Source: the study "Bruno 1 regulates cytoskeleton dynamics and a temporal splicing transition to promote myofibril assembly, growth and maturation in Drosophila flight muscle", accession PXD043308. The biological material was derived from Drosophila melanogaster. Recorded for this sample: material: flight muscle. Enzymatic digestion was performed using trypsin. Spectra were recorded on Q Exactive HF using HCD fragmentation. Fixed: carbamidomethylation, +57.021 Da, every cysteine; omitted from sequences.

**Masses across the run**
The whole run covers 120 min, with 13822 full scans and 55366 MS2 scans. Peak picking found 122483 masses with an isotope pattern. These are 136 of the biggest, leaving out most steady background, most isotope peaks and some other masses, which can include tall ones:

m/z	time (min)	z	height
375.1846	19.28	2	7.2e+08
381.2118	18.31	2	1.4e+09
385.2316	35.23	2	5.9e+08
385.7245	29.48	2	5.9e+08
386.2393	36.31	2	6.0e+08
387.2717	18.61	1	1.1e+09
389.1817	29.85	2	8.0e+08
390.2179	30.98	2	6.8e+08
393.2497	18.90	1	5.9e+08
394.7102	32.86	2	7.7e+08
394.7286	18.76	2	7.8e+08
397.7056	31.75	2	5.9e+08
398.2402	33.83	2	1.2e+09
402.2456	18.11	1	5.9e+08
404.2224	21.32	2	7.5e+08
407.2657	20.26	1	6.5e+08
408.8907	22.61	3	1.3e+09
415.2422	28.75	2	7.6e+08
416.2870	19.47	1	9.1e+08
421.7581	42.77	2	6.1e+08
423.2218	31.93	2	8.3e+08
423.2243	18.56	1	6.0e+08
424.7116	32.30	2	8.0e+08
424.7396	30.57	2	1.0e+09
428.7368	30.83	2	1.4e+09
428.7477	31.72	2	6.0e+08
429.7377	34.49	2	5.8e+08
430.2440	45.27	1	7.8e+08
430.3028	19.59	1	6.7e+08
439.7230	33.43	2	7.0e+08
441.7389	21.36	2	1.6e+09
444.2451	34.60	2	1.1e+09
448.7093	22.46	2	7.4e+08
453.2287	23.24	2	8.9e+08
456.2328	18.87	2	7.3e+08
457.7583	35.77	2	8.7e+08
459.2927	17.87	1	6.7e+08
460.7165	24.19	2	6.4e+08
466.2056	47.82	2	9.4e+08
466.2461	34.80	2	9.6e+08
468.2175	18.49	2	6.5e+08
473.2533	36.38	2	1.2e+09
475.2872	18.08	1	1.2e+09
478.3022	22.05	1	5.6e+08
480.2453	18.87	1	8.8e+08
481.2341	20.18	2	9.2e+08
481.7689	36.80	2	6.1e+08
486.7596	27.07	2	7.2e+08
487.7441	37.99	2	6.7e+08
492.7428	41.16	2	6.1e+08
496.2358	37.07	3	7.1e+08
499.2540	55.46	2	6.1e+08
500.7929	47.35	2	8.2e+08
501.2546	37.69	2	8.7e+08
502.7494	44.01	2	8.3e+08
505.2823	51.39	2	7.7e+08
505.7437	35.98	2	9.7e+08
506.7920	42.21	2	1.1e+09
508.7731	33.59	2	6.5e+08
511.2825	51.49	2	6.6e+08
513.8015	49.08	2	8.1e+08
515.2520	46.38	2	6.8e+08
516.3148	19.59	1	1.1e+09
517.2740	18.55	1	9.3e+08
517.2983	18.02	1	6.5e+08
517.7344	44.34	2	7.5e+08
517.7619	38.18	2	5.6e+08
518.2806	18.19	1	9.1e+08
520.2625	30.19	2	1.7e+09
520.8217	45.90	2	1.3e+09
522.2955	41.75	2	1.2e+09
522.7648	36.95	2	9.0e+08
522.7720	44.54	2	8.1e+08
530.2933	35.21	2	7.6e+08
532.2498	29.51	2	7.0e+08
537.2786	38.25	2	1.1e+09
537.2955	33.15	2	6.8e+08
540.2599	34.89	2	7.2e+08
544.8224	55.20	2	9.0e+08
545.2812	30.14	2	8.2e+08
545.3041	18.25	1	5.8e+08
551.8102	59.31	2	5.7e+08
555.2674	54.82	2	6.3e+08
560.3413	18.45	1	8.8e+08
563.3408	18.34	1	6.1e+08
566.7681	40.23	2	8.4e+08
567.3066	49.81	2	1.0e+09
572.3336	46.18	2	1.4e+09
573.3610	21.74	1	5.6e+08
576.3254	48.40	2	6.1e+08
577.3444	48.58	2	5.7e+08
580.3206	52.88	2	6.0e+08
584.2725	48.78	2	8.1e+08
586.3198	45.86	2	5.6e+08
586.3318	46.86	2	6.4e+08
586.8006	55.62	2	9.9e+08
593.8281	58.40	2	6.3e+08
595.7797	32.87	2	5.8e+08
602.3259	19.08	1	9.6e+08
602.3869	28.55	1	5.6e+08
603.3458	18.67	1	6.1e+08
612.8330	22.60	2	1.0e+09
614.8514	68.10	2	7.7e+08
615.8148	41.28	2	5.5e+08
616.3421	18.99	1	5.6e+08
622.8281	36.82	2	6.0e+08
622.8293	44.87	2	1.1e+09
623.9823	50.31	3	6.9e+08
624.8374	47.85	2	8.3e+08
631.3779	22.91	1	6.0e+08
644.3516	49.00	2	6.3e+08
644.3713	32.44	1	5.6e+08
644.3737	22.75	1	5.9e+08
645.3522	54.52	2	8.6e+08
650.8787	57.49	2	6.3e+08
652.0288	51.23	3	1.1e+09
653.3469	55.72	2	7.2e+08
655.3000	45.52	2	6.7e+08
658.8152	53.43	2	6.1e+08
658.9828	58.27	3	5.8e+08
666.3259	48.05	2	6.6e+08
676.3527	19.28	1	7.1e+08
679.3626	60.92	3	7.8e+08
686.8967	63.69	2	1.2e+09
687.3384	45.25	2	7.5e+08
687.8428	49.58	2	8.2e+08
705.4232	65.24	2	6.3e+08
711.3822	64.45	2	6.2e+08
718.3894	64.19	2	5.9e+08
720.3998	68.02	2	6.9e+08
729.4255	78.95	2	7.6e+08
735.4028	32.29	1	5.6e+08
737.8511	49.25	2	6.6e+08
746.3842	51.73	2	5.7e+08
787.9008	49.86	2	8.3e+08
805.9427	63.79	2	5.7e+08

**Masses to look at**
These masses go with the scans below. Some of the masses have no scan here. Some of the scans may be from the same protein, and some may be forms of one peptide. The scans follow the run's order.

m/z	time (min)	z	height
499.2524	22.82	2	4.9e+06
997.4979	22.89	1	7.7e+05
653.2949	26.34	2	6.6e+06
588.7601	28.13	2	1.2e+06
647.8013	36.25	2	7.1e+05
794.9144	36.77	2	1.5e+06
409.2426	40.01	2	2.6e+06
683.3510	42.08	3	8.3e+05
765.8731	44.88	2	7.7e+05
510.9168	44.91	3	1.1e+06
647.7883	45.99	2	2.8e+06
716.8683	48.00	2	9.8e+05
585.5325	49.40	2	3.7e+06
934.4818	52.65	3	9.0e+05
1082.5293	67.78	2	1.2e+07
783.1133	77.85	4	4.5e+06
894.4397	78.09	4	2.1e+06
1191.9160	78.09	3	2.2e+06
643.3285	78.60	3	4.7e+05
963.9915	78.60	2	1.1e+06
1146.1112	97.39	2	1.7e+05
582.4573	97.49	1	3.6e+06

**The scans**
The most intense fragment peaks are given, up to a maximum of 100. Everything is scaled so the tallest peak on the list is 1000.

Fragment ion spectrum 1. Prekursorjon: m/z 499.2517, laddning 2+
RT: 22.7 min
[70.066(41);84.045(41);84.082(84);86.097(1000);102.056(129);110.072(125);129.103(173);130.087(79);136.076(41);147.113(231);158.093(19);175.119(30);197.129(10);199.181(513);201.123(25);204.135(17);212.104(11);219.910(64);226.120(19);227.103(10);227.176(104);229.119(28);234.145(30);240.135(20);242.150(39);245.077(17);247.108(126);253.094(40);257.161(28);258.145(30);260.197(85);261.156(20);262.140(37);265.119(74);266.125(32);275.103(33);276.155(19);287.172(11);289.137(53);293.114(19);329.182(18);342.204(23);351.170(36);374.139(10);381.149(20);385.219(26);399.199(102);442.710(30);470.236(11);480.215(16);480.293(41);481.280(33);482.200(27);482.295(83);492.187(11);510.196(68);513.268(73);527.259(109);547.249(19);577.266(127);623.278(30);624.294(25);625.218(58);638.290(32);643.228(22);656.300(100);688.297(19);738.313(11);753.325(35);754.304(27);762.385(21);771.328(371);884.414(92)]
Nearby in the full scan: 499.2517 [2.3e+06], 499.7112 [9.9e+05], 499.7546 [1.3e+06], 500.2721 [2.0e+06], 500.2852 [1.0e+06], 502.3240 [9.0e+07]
Match: LLDEGAHDK (99%)
Protein: IP03739p (Q4QPS4)
Interpreted peaks: immonium E-H2O (84.045) | immonium K-NH3 (84.082) | immonium L/I (86.097) | immonium E (102.056) | immonium H (110.072) | y1-H2O (129.103) | y1-NH3 (130.087) | y1 (147.113) | a2 (199.181) | internal LD-CO (201.123) | b2 (227.176) | internal LD (229.119) | internal DE (245.077) | internal HD (253.094) | y2 (262.140) | internal GAH (266.125) | b3 (342.204) | internal GAHD (381.149) | y3 (399.199) | y8++ (442.710) | y4 (470.236) | y5 (527.259) | y6-H2O (638.290) | y6 (656.300) | y7-H2O (753.325) | y7-NH3 (754.304) | y7 (771.328) | y8 (884.414)

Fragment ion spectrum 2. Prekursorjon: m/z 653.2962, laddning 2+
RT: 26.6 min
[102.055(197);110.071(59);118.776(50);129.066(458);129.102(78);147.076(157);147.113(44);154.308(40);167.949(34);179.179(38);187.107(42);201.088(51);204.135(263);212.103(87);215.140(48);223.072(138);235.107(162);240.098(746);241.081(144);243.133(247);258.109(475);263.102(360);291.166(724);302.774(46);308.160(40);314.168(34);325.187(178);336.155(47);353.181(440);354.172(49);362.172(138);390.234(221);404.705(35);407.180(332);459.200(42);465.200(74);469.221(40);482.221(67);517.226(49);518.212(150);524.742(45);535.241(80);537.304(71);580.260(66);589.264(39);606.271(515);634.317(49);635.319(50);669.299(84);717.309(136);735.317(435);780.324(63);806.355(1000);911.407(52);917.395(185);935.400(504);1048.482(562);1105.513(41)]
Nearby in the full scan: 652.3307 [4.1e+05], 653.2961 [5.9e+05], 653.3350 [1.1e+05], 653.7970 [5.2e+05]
Match: QGVWGWGEDSGK (45%)
Protein: HDC19951 (HDC19951, Q6II28), if the peptide is right
Interpreted peaks: immonium E (102.055) | y1-H2O (129.102) | y1 (147.113) | y2-NH3 (187.107) | y2 (204.135) | y3 (291.166) | y5-H2O (517.226) | y5-NH3 (518.212) | y5 (535.241) | y11-H2O++ (580.260) | y11++ (589.264)

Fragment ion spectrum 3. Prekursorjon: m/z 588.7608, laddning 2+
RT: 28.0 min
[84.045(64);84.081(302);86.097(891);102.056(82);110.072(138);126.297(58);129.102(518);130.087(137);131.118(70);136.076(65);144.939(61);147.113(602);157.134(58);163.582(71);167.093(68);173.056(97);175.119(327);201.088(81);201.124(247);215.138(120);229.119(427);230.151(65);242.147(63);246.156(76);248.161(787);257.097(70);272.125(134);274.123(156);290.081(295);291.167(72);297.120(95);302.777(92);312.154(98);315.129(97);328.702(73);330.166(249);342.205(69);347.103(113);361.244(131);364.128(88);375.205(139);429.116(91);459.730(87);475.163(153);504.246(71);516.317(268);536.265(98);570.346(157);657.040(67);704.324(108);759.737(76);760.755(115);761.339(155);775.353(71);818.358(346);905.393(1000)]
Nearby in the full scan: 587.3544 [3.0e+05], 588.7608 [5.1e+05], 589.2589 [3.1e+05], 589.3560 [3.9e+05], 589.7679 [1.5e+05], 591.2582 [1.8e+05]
Match: DGVSGGAEEEAR (99%)
Protein: Nuak family kinase, isoform M (Nuak, A0A6H2EG35)
Interpreted peaks: immonium E-H2O (84.045) | immonium E (102.056) | b2 (173.056) | y1 (175.119) | y2 (246.156) | b3 (272.125) | internal GGAE (315.129) | y3 (375.205) | y4 (504.246) | y6 (704.324) | y7 (761.339) | y8 (818.358) | y9 (905.393)

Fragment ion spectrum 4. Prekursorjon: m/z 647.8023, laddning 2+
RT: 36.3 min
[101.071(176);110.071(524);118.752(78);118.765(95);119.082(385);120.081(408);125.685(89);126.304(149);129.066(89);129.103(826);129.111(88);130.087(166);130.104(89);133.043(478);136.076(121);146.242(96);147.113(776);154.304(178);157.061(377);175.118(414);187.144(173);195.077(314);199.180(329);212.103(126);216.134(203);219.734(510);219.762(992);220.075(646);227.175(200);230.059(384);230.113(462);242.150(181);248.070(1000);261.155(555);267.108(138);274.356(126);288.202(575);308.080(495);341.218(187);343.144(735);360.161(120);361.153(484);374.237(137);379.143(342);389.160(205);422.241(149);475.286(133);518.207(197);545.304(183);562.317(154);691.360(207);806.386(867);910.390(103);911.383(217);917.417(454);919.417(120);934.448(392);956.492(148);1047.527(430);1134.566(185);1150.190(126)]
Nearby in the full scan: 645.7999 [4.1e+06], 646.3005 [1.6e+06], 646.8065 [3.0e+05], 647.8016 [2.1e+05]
Match: CSLQDESTLNK (99%)
Protein: Nuak family kinase, isoform M (Nuak, A0A6H2EG35)
Interpreted peaks: immonium Q (101.071) | y1-H2O (129.103) | y1-NH3 (130.087) | y1-H2O 13C (130.104) | a1 (133.043) | y1 (147.113) | a2 (220.075) | b2-H2O (230.059) | internal LQ (242.150) | b2 (248.070) | y2 (261.155) | b3-H2O (343.144) | b3 (361.153) | y3 (374.237) | y4 (475.286) | y5 (562.317) | y6 (691.360) | y7 (806.386) | y8-NH3 (917.417) | y8 (934.448) | y9 (1047.527) | y10 (1134.566)

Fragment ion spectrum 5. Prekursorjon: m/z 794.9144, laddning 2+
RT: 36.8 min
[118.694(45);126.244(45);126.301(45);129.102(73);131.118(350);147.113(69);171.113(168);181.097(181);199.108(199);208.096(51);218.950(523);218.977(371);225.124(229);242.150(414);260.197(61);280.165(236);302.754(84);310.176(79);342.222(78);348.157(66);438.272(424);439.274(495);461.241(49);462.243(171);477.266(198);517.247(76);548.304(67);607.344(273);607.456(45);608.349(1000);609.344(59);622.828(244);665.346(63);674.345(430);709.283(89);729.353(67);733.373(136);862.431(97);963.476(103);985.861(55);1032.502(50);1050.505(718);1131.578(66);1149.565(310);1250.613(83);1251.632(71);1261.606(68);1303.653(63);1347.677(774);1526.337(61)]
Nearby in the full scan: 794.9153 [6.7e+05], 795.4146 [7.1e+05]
Match: LQPTVSTENAAGTTAK (99%)
Protein: Nuak family kinase, isoform M (Nuak, A0A6H2EG35)
Interpreted peaks: y1-H2O (129.102) | y1 (147.113) | internal PT-CO (171.113) | internal PT-H2O (181.097) | internal PT (199.108) | b2-NH3 (225.124) | b2 (242.150) | y5 (477.266) | y11-NH3++ (517.247) | y6 (548.304) | b6-H2O (608.349) | y14-H2O++ (665.346) | y14++ (674.345) | y15-H2O++ (729.353) | y8 (733.373) | y9 (862.431) | y10 (963.476) | y11-H2O (1032.502) | y11 (1050.505) | y12-H2O (1131.578) | y12 (1149.565) | y13 (1250.613) | y14 (1347.677)

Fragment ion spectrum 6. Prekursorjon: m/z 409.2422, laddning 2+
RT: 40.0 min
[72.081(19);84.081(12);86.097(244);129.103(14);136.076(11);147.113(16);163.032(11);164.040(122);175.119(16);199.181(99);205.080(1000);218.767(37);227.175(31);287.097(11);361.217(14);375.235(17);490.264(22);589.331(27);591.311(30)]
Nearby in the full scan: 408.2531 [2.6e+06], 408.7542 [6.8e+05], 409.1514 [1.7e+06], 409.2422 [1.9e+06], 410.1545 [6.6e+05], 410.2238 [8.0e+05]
Match: LLTDISR (98%)
Protein: Nuak family kinase, isoform M (Nuak, A0A6H2EG35)
Interpreted peaks: immonium L/I (86.097) | y1 (175.119) | a2 (199.181) | b2 (227.175) | y3 (375.235) | y4 (490.264) | y5 (591.311)

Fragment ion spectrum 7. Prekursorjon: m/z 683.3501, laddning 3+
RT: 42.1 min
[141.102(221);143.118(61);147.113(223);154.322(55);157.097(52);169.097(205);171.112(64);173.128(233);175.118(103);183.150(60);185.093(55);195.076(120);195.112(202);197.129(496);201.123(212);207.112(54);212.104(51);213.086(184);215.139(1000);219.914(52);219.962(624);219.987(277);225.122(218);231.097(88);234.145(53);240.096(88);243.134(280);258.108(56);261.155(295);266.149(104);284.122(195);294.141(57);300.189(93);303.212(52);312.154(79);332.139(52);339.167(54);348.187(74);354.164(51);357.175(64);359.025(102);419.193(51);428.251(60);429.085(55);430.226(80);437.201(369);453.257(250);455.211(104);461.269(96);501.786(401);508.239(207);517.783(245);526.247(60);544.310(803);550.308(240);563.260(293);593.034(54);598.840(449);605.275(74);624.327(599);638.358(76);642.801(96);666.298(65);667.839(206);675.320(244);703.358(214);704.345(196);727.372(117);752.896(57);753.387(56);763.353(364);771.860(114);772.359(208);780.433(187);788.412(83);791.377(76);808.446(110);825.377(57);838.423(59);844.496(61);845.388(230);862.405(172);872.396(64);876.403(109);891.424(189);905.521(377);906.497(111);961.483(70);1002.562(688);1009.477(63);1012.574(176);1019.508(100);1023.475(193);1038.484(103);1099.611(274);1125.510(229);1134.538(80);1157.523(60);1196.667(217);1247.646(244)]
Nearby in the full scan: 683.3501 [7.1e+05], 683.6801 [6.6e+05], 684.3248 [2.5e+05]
Match: EIETAVASPNQQHVPSVNK (99%)
Protein: Uncharacterized protein, isoform C (Dmel\CG8547, Q0E980)
Interpreted peaks: y1 (147.113) | a2 (215.139) | b2-H2O (225.122) | b2 (243.134) | y2 (261.155) | b3-H2O (354.164) | y4-NH3 (430.226) | b4-H2O (455.211) | b5-H2O (526.247) | y5 (544.310) | internal PNQQH (605.275) | y11++ (624.327) | y12++ (667.839) | y13++ (703.358) | internal PNQQHV (704.345) | y14++ (752.896) | y7 (780.433) | y15++ (788.412) | y11 (1247.646)

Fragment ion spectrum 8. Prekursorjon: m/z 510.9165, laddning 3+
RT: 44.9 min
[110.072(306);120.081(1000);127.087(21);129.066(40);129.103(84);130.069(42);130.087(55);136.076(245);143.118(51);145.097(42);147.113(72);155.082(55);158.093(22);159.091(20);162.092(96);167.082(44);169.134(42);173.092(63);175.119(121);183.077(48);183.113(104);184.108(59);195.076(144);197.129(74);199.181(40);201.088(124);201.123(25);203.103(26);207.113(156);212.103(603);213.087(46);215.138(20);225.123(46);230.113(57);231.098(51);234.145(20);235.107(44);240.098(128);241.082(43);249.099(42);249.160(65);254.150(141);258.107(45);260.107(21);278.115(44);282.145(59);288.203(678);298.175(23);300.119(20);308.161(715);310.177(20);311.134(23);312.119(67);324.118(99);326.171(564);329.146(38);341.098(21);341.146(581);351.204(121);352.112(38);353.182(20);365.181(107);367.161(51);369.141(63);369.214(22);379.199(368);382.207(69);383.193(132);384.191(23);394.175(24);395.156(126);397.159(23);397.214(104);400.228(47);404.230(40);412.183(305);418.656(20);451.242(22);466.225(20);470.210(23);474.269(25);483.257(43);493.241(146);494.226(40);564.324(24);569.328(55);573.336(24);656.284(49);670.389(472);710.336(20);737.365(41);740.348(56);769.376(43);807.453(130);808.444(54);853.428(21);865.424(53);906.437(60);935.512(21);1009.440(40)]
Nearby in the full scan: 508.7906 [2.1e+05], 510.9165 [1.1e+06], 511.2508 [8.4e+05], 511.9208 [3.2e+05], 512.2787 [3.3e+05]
Match: FSTEMQHPVADLR (99%)
Protein: Nuak family kinase, isoform M (Nuak, A0A6H2EG35)
Interpreted peaks: immonium H (110.072) | immonium F (120.081) | y1-NH3 (158.093) | y1 (175.119) | a2 (207.113) | b2 (235.107) | y2 (288.203) | a3 (308.161) | internal PVAD (383.193) | y7++ (404.230) | y4 (474.269) | y5 (573.336) | y6 (670.389) | y7 (807.453) | y8 (935.512)

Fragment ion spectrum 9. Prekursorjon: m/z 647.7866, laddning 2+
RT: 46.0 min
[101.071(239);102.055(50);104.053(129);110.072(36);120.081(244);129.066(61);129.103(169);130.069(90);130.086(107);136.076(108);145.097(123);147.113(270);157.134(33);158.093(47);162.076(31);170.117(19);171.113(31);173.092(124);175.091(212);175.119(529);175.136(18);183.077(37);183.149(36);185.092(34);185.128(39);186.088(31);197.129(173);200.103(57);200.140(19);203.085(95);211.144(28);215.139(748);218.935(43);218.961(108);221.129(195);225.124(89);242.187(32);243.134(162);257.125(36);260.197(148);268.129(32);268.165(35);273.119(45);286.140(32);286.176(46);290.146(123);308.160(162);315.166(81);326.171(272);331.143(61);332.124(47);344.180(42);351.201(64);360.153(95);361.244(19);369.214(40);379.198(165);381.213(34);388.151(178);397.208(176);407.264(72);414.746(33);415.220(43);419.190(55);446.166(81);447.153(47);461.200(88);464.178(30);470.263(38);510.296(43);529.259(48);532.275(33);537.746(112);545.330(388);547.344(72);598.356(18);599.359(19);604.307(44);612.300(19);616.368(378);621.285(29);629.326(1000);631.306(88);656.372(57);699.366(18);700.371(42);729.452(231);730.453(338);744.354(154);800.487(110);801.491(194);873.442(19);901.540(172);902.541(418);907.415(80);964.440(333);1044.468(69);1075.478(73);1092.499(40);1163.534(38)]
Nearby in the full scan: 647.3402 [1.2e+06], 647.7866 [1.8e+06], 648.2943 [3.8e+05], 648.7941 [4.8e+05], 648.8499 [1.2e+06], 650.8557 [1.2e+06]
Match: MAQGYDPLEDR (90%)
Protein: GH09380p1 (Dmel\CG42376, B7Z107)
Interpreted peaks: immonium Q (101.071) | immonium E (102.055) | immonium M (104.053) | immonium Y (136.076) | y1-NH3 (158.093) | a2 (175.091) | y1 (175.119) | b2 (203.085) | internal AQG (257.125) | y2-NH3 (273.119) | y2 (290.146) | y5++ (315.166) | internal DPL (326.171) | b3 (331.143) | y3 (419.190) | internal QGYD (464.178) | y4 (532.275) | y9-H2O++ (537.746) | y5-NH3 (612.300) | y5 (629.326) | y6 (744.354) | y7 (907.415) | y8 (964.440) | y9-NH3 (1075.478) | y9 (1092.499) | y10 (1163.534)

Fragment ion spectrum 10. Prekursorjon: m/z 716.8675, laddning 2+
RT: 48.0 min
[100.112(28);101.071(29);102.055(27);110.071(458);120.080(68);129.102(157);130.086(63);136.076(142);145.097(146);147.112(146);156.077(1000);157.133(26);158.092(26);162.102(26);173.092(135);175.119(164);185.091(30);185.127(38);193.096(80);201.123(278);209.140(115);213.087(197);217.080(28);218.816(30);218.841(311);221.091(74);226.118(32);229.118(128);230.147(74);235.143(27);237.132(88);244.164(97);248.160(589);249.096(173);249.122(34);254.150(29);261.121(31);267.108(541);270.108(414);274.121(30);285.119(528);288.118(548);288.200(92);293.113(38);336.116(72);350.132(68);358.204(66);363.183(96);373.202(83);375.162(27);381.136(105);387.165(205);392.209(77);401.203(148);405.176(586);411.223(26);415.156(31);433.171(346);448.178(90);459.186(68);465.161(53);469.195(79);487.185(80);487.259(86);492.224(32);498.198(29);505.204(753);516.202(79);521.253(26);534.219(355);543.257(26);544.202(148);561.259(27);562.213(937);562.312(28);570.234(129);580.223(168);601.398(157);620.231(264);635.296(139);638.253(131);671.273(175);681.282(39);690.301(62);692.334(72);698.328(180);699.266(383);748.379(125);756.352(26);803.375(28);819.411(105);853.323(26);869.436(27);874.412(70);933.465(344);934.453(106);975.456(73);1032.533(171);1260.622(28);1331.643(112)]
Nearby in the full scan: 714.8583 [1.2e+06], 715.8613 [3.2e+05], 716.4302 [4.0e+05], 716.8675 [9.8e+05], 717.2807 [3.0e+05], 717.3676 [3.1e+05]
Match: TADLVNAINESASK (99%)
Protein: Nuak family kinase, isoform M (Nuak, A0A6H2EG35)
Interpreted peaks: immonium E (102.055) | y1-H2O (129.102) | y1-NH3 (130.086) | a2 (145.097) | y1 (147.112) | b2 (173.092) | b3-H2O (270.108) | b3 (288.118) | y4 (392.209) | b4 (401.203) | y5 (521.253) | y6 (635.296) | y7 (748.379) | y8 (819.411) | y9 (933.465) | y10 (1032.533) | y12 (1260.622)

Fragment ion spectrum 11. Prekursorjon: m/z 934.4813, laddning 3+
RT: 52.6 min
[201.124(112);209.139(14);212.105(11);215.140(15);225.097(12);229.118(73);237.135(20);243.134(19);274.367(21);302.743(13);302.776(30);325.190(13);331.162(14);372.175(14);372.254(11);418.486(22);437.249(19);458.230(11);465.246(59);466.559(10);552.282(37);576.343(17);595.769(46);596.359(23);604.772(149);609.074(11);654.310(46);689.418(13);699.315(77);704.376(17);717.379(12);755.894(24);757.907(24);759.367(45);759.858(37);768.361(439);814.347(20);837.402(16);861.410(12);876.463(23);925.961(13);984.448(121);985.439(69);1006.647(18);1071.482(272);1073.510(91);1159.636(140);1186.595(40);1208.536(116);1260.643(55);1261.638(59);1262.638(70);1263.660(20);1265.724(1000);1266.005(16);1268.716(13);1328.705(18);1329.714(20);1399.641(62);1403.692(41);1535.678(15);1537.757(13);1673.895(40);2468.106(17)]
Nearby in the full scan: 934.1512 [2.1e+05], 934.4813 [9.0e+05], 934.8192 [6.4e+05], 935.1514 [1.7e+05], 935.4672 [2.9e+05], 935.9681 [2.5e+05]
Match: not identified

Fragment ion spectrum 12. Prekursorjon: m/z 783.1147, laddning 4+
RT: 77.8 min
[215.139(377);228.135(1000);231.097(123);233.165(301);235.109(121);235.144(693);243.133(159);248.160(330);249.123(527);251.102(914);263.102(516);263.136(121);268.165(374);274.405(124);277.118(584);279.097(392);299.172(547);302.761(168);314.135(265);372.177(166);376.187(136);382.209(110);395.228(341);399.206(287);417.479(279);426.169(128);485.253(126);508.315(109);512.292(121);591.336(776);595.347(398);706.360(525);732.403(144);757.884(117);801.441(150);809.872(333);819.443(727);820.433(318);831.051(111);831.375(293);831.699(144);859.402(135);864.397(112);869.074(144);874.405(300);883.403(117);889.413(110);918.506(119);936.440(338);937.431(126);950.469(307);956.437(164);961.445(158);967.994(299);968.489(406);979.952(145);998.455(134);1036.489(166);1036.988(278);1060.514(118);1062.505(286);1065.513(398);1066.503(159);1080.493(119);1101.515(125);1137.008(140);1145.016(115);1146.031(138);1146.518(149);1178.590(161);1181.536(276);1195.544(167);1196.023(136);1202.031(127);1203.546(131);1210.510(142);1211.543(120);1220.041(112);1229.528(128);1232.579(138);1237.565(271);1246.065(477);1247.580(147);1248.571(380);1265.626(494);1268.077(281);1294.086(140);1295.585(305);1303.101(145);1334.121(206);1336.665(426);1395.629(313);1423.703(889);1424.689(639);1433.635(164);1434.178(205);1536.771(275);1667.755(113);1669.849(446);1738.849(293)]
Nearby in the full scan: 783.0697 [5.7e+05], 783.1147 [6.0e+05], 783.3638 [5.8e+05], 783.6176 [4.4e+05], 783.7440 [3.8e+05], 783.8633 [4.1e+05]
Match: unidentified

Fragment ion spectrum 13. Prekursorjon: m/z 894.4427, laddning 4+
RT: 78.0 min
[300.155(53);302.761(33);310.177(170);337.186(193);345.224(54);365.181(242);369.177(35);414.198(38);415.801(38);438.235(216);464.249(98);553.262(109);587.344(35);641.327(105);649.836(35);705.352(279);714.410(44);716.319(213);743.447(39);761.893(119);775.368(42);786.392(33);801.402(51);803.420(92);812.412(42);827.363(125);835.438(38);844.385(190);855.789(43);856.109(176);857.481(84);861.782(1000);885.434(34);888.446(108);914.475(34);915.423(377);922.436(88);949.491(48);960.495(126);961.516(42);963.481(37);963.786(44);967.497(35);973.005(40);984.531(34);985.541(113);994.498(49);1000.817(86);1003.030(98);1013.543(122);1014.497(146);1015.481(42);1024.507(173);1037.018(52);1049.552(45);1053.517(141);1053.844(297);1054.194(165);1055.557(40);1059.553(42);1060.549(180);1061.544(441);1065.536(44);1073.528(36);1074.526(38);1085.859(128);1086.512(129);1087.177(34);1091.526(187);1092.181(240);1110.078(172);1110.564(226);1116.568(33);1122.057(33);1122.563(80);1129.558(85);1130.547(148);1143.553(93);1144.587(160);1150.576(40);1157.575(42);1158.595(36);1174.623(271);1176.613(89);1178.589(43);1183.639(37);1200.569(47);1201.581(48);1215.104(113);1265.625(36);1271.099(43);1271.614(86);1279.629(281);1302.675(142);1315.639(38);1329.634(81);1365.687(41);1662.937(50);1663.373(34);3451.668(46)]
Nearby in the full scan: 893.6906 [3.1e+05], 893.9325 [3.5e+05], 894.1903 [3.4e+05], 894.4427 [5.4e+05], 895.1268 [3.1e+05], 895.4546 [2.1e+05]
Match: DALNSALDDELARDDRVFILGEEVAQYDGAYK as its M+3 isotope (99%)
Protein: Pyruvate dehydrogenase E1 component subunit beta, mitochondrial (Pdhb, Q7K5K3)
Interpreted peaks: b3 (300.155) | y2 (310.177) | b4 (414.198) | y4 (438.235) | y5 (553.262) | y6 (716.319) | y7-NH3 (827.363) | y7 (844.385) | b9 (915.423) | y26+++ (1000.817) | y9 (1014.497) | y27+++ (1024.507) | y18++ (1037.018) | y28+++ (1053.517) | y28+++ 13C (1053.844) | b19++ (1065.536) | y29+++ (1091.526) | b20++ (1122.057) | b20++ 13C (1122.563) | y10 (1143.553) | b21++ (1150.576) | b22++ (1215.104) | b23-NH3++ (1271.099) | b23++ (1279.629)

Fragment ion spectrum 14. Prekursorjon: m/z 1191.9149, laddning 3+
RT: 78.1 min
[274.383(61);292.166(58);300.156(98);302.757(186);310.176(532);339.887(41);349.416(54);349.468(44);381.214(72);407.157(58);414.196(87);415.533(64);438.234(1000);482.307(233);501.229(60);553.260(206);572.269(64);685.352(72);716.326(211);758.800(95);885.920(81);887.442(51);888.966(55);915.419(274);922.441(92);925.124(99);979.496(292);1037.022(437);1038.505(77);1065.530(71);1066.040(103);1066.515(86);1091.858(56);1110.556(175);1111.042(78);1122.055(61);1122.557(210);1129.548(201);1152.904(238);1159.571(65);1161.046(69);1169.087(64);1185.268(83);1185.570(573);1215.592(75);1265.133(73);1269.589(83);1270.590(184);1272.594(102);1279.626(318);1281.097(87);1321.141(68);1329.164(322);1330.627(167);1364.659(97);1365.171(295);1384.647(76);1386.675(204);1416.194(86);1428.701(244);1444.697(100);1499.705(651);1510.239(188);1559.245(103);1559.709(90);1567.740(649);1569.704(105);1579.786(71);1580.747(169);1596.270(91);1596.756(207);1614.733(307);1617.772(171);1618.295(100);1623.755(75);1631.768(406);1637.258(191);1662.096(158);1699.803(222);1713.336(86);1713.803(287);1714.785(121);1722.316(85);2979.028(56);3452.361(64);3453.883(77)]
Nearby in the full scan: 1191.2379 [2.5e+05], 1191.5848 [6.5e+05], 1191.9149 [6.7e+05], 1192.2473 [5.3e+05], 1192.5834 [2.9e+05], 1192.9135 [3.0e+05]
Match: DALNSALDDELARDDRVFILGEEVAQYDGAYK as its M+2 isotope (98%)
Protein: Pyruvate dehydrogenase E1 component subunit beta, mitochondrial (Pdhb, Q7K5K3)
Interpreted peaks: y2-H2O (292.166) | b3 (300.156) | y2 (310.176) | y3 (381.214) | internal QYD (407.157) | b4 (414.196) | y4 (438.234) | b5 (501.229) | y5 (553.260) | b6 (572.269) | b7 (685.352) | y6 (716.326) | b16++ (885.920) | b9 (915.419) | y17++ (979.496) | y18++ (1037.022) | b19++ (1065.530) | b19++ 13C (1066.040) | b20++ (1122.055) | b20++ 13C (1122.557) | y31+++ (1152.904) | precursor-NH3+++ (1185.570) | y11 (1272.594) | b23++ (1279.626) | b24++ (1329.164) | b25++ (1364.659) | b25++ 13C (1365.171) | b13 (1384.647) | y24++ (1386.675) | b26++ (1428.701) | b14 (1499.705) | b27++ (1510.239) | b28-NH3++ (1559.245) | b28++ (1567.740) | y28++ (1579.786) | b29++ (1596.270) | b15 (1614.733) | b30++ (1631.768) | b31++ (1713.336)

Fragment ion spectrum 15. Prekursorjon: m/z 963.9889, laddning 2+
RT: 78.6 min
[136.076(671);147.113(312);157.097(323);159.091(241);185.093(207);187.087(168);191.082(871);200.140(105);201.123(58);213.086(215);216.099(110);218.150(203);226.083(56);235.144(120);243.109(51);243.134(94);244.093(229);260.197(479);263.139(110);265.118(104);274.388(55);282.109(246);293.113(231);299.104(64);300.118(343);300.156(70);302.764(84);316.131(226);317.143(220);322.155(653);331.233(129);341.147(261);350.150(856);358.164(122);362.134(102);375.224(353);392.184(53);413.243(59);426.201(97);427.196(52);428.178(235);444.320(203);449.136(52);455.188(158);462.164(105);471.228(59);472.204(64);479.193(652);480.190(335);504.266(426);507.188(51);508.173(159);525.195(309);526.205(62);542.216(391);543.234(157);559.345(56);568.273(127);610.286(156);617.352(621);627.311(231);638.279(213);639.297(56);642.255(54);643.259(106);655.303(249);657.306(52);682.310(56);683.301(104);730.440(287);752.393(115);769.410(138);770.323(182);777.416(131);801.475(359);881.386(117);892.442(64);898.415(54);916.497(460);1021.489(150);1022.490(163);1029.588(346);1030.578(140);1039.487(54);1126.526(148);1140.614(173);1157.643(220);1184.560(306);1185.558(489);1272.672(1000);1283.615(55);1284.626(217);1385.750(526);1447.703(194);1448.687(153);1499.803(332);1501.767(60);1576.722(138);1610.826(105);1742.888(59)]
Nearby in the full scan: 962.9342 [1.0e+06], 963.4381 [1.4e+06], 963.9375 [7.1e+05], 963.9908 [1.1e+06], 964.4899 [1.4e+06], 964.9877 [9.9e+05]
Match: SPDQNIDQLDALLEDLK (99%)
Protein: Uncharacterized protein, isoform C (Dmel\CG8547, Q0E980)
Interpreted peaks: y1 (147.113) | a2 (157.097) | b2 (185.093) | internal PD (213.086) | internal DQ-CO (216.099) | internal QN (243.109) | internal LE (243.134) | internal DQ (244.093) | y2 (260.197) | b3-H2O (282.109) | b3 (300.118) | internal LDA (300.156) | internal PDQ (341.147) | internal LED (358.164) | y3 (375.224) | internal LDAL (413.243) | b4 (428.178) | internal PDQN (455.188) | internal DQLD (472.204) | y4 (504.266) | b5-NH3 (525.195) | b5 (542.216) | internal PDQNI (568.273) | y5 (617.352) | a6 (627.311) | b6-NH3 (638.279) | b6 (655.303) | internal PDQNID (683.301) | y6 (730.440) | b7 (770.323) | y7 (801.475) | y8 (916.497) | y9 (1029.588) | y10-NH3 (1140.614) | y10 (1157.643) | y11 (1272.672) | y12 (1385.750) | y13 (1499.803) | y14-NH3 (1610.826) | y15 (1742.888)
Another precursor seems to contribute: YWEYVYEDSMDLIAK (2+), giving y2 (218.150) | y3 (331.233) | b2 (350.150) | y4 (444.320) | b3 (479.193) | y5 (559.345) | b4 (642.255) | y7 (777.416) | y8 (892.442) | y9 (1021.489) | y11 (1283.615)

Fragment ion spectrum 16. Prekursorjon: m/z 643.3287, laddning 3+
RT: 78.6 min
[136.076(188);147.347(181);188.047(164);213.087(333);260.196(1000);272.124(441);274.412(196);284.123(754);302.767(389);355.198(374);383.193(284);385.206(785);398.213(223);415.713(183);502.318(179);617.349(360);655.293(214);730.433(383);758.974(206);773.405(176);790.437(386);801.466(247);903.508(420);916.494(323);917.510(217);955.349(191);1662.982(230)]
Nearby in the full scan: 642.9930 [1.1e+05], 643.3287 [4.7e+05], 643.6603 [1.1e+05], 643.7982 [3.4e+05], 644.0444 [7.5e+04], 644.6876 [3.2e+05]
Match: SPDQNIDQLDALLEDLK as its M+1 isotope (90%)
Protein: Uncharacterized protein, isoform C (Dmel\CG8547, Q0E980)
Interpreted peaks: y2 (260.196) | a3 (272.124) | y5 (617.349) | b6 (655.293) | y6 (730.433) | y7 (801.466) | y8 (916.494)

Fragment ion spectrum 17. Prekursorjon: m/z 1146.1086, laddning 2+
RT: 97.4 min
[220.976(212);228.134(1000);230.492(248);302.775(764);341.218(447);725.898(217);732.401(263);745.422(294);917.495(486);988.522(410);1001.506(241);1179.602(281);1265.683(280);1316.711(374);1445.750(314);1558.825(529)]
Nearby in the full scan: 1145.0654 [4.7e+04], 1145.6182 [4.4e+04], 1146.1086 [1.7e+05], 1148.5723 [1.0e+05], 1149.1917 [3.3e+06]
Match: VQLYDILESQLATALQELDK as its M+1 isotope (90%)
Protein: Beta hydroxy acid dehydrogenase 2 (Had2, Q5U1B0)
Interpreted peaks: b2 (228.134) | b3 (341.218) | b6 (732.401) | y6 (745.422) | y8 (917.495) | y9 (988.522) | y12 (1316.711) | y13 (1445.750) | y14 (1558.825)

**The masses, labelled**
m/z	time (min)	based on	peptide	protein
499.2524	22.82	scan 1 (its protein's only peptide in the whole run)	LLDEGAHDK	IP03739p (Q4QPS4) (rests on one peptide)
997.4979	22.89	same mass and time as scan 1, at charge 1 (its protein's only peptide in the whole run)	LLDEGAHDK	IP03739p (Q4QPS4) (rests on one peptide)
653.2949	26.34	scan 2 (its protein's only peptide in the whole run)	QGVWGWGEDSGK (only a guess)	HDC19951 (Q6II28), if the peptide is right (rests on one peptide)
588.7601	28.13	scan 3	DGVSGGAEEEAR	Nuak
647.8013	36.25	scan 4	CSLQDESTLNK	Nuak
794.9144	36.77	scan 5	LQPTVSTENAAGTTAK	Nuak
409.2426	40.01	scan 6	LLTDISR	Nuak
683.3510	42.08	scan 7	EIETAVASPNQQHVPSVNK	Uncharacterized protein, isoform C (Q0E980)
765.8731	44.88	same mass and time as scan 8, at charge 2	FSTEMQHPVADLR	Nuak
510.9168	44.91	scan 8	FSTEMQHPVADLR	Nuak
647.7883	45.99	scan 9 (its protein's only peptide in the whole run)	MAQGYDPLEDR	GH09380p1 (B7Z107) (rests on one peptide)
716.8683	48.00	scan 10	TADLVNAINESASK	Nuak
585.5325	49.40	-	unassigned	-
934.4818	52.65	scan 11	unassigned	-
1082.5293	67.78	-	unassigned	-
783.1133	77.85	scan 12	unassigned	-
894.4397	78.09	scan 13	DALNSALDDELARDDRVFILGEEVAQYDGAYK as its M+3 isotope	Pdhb
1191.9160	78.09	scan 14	DALNSALDDELARDDRVFILGEEVAQYDGAYK as its M+2 isotope	Pdhb
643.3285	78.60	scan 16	SPDQNIDQLDALLEDLK as its M+1 isotope	Uncharacterized protein, isoform C (Q0E980)
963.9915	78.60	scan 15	SPDQNIDQLDALLEDLK	Uncharacterized protein, isoform C (Q0E980)
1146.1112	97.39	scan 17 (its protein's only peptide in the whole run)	VQLYDILESQLATALQELDK as its M+1 isotope	Had2 (rests on one peptide)
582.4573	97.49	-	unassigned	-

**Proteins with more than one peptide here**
- Scans 3, 4, 5, 6, 8 and 10: 6 peptides of Nuak family kinase, isoform M (Nuak, A0A6H2EG35). These scans cover residues 435-450, 567-580, 597-607, 1090-1102, 1266-1277 and 1352-1358 of its 2803 residues.
- Scans 7, 15 and 16: 2 peptides of Uncharacterized protein, isoform C (Dmel\CG8547, Q0E980). These scans cover residues 51-67 and 528-546 of its 618 residues.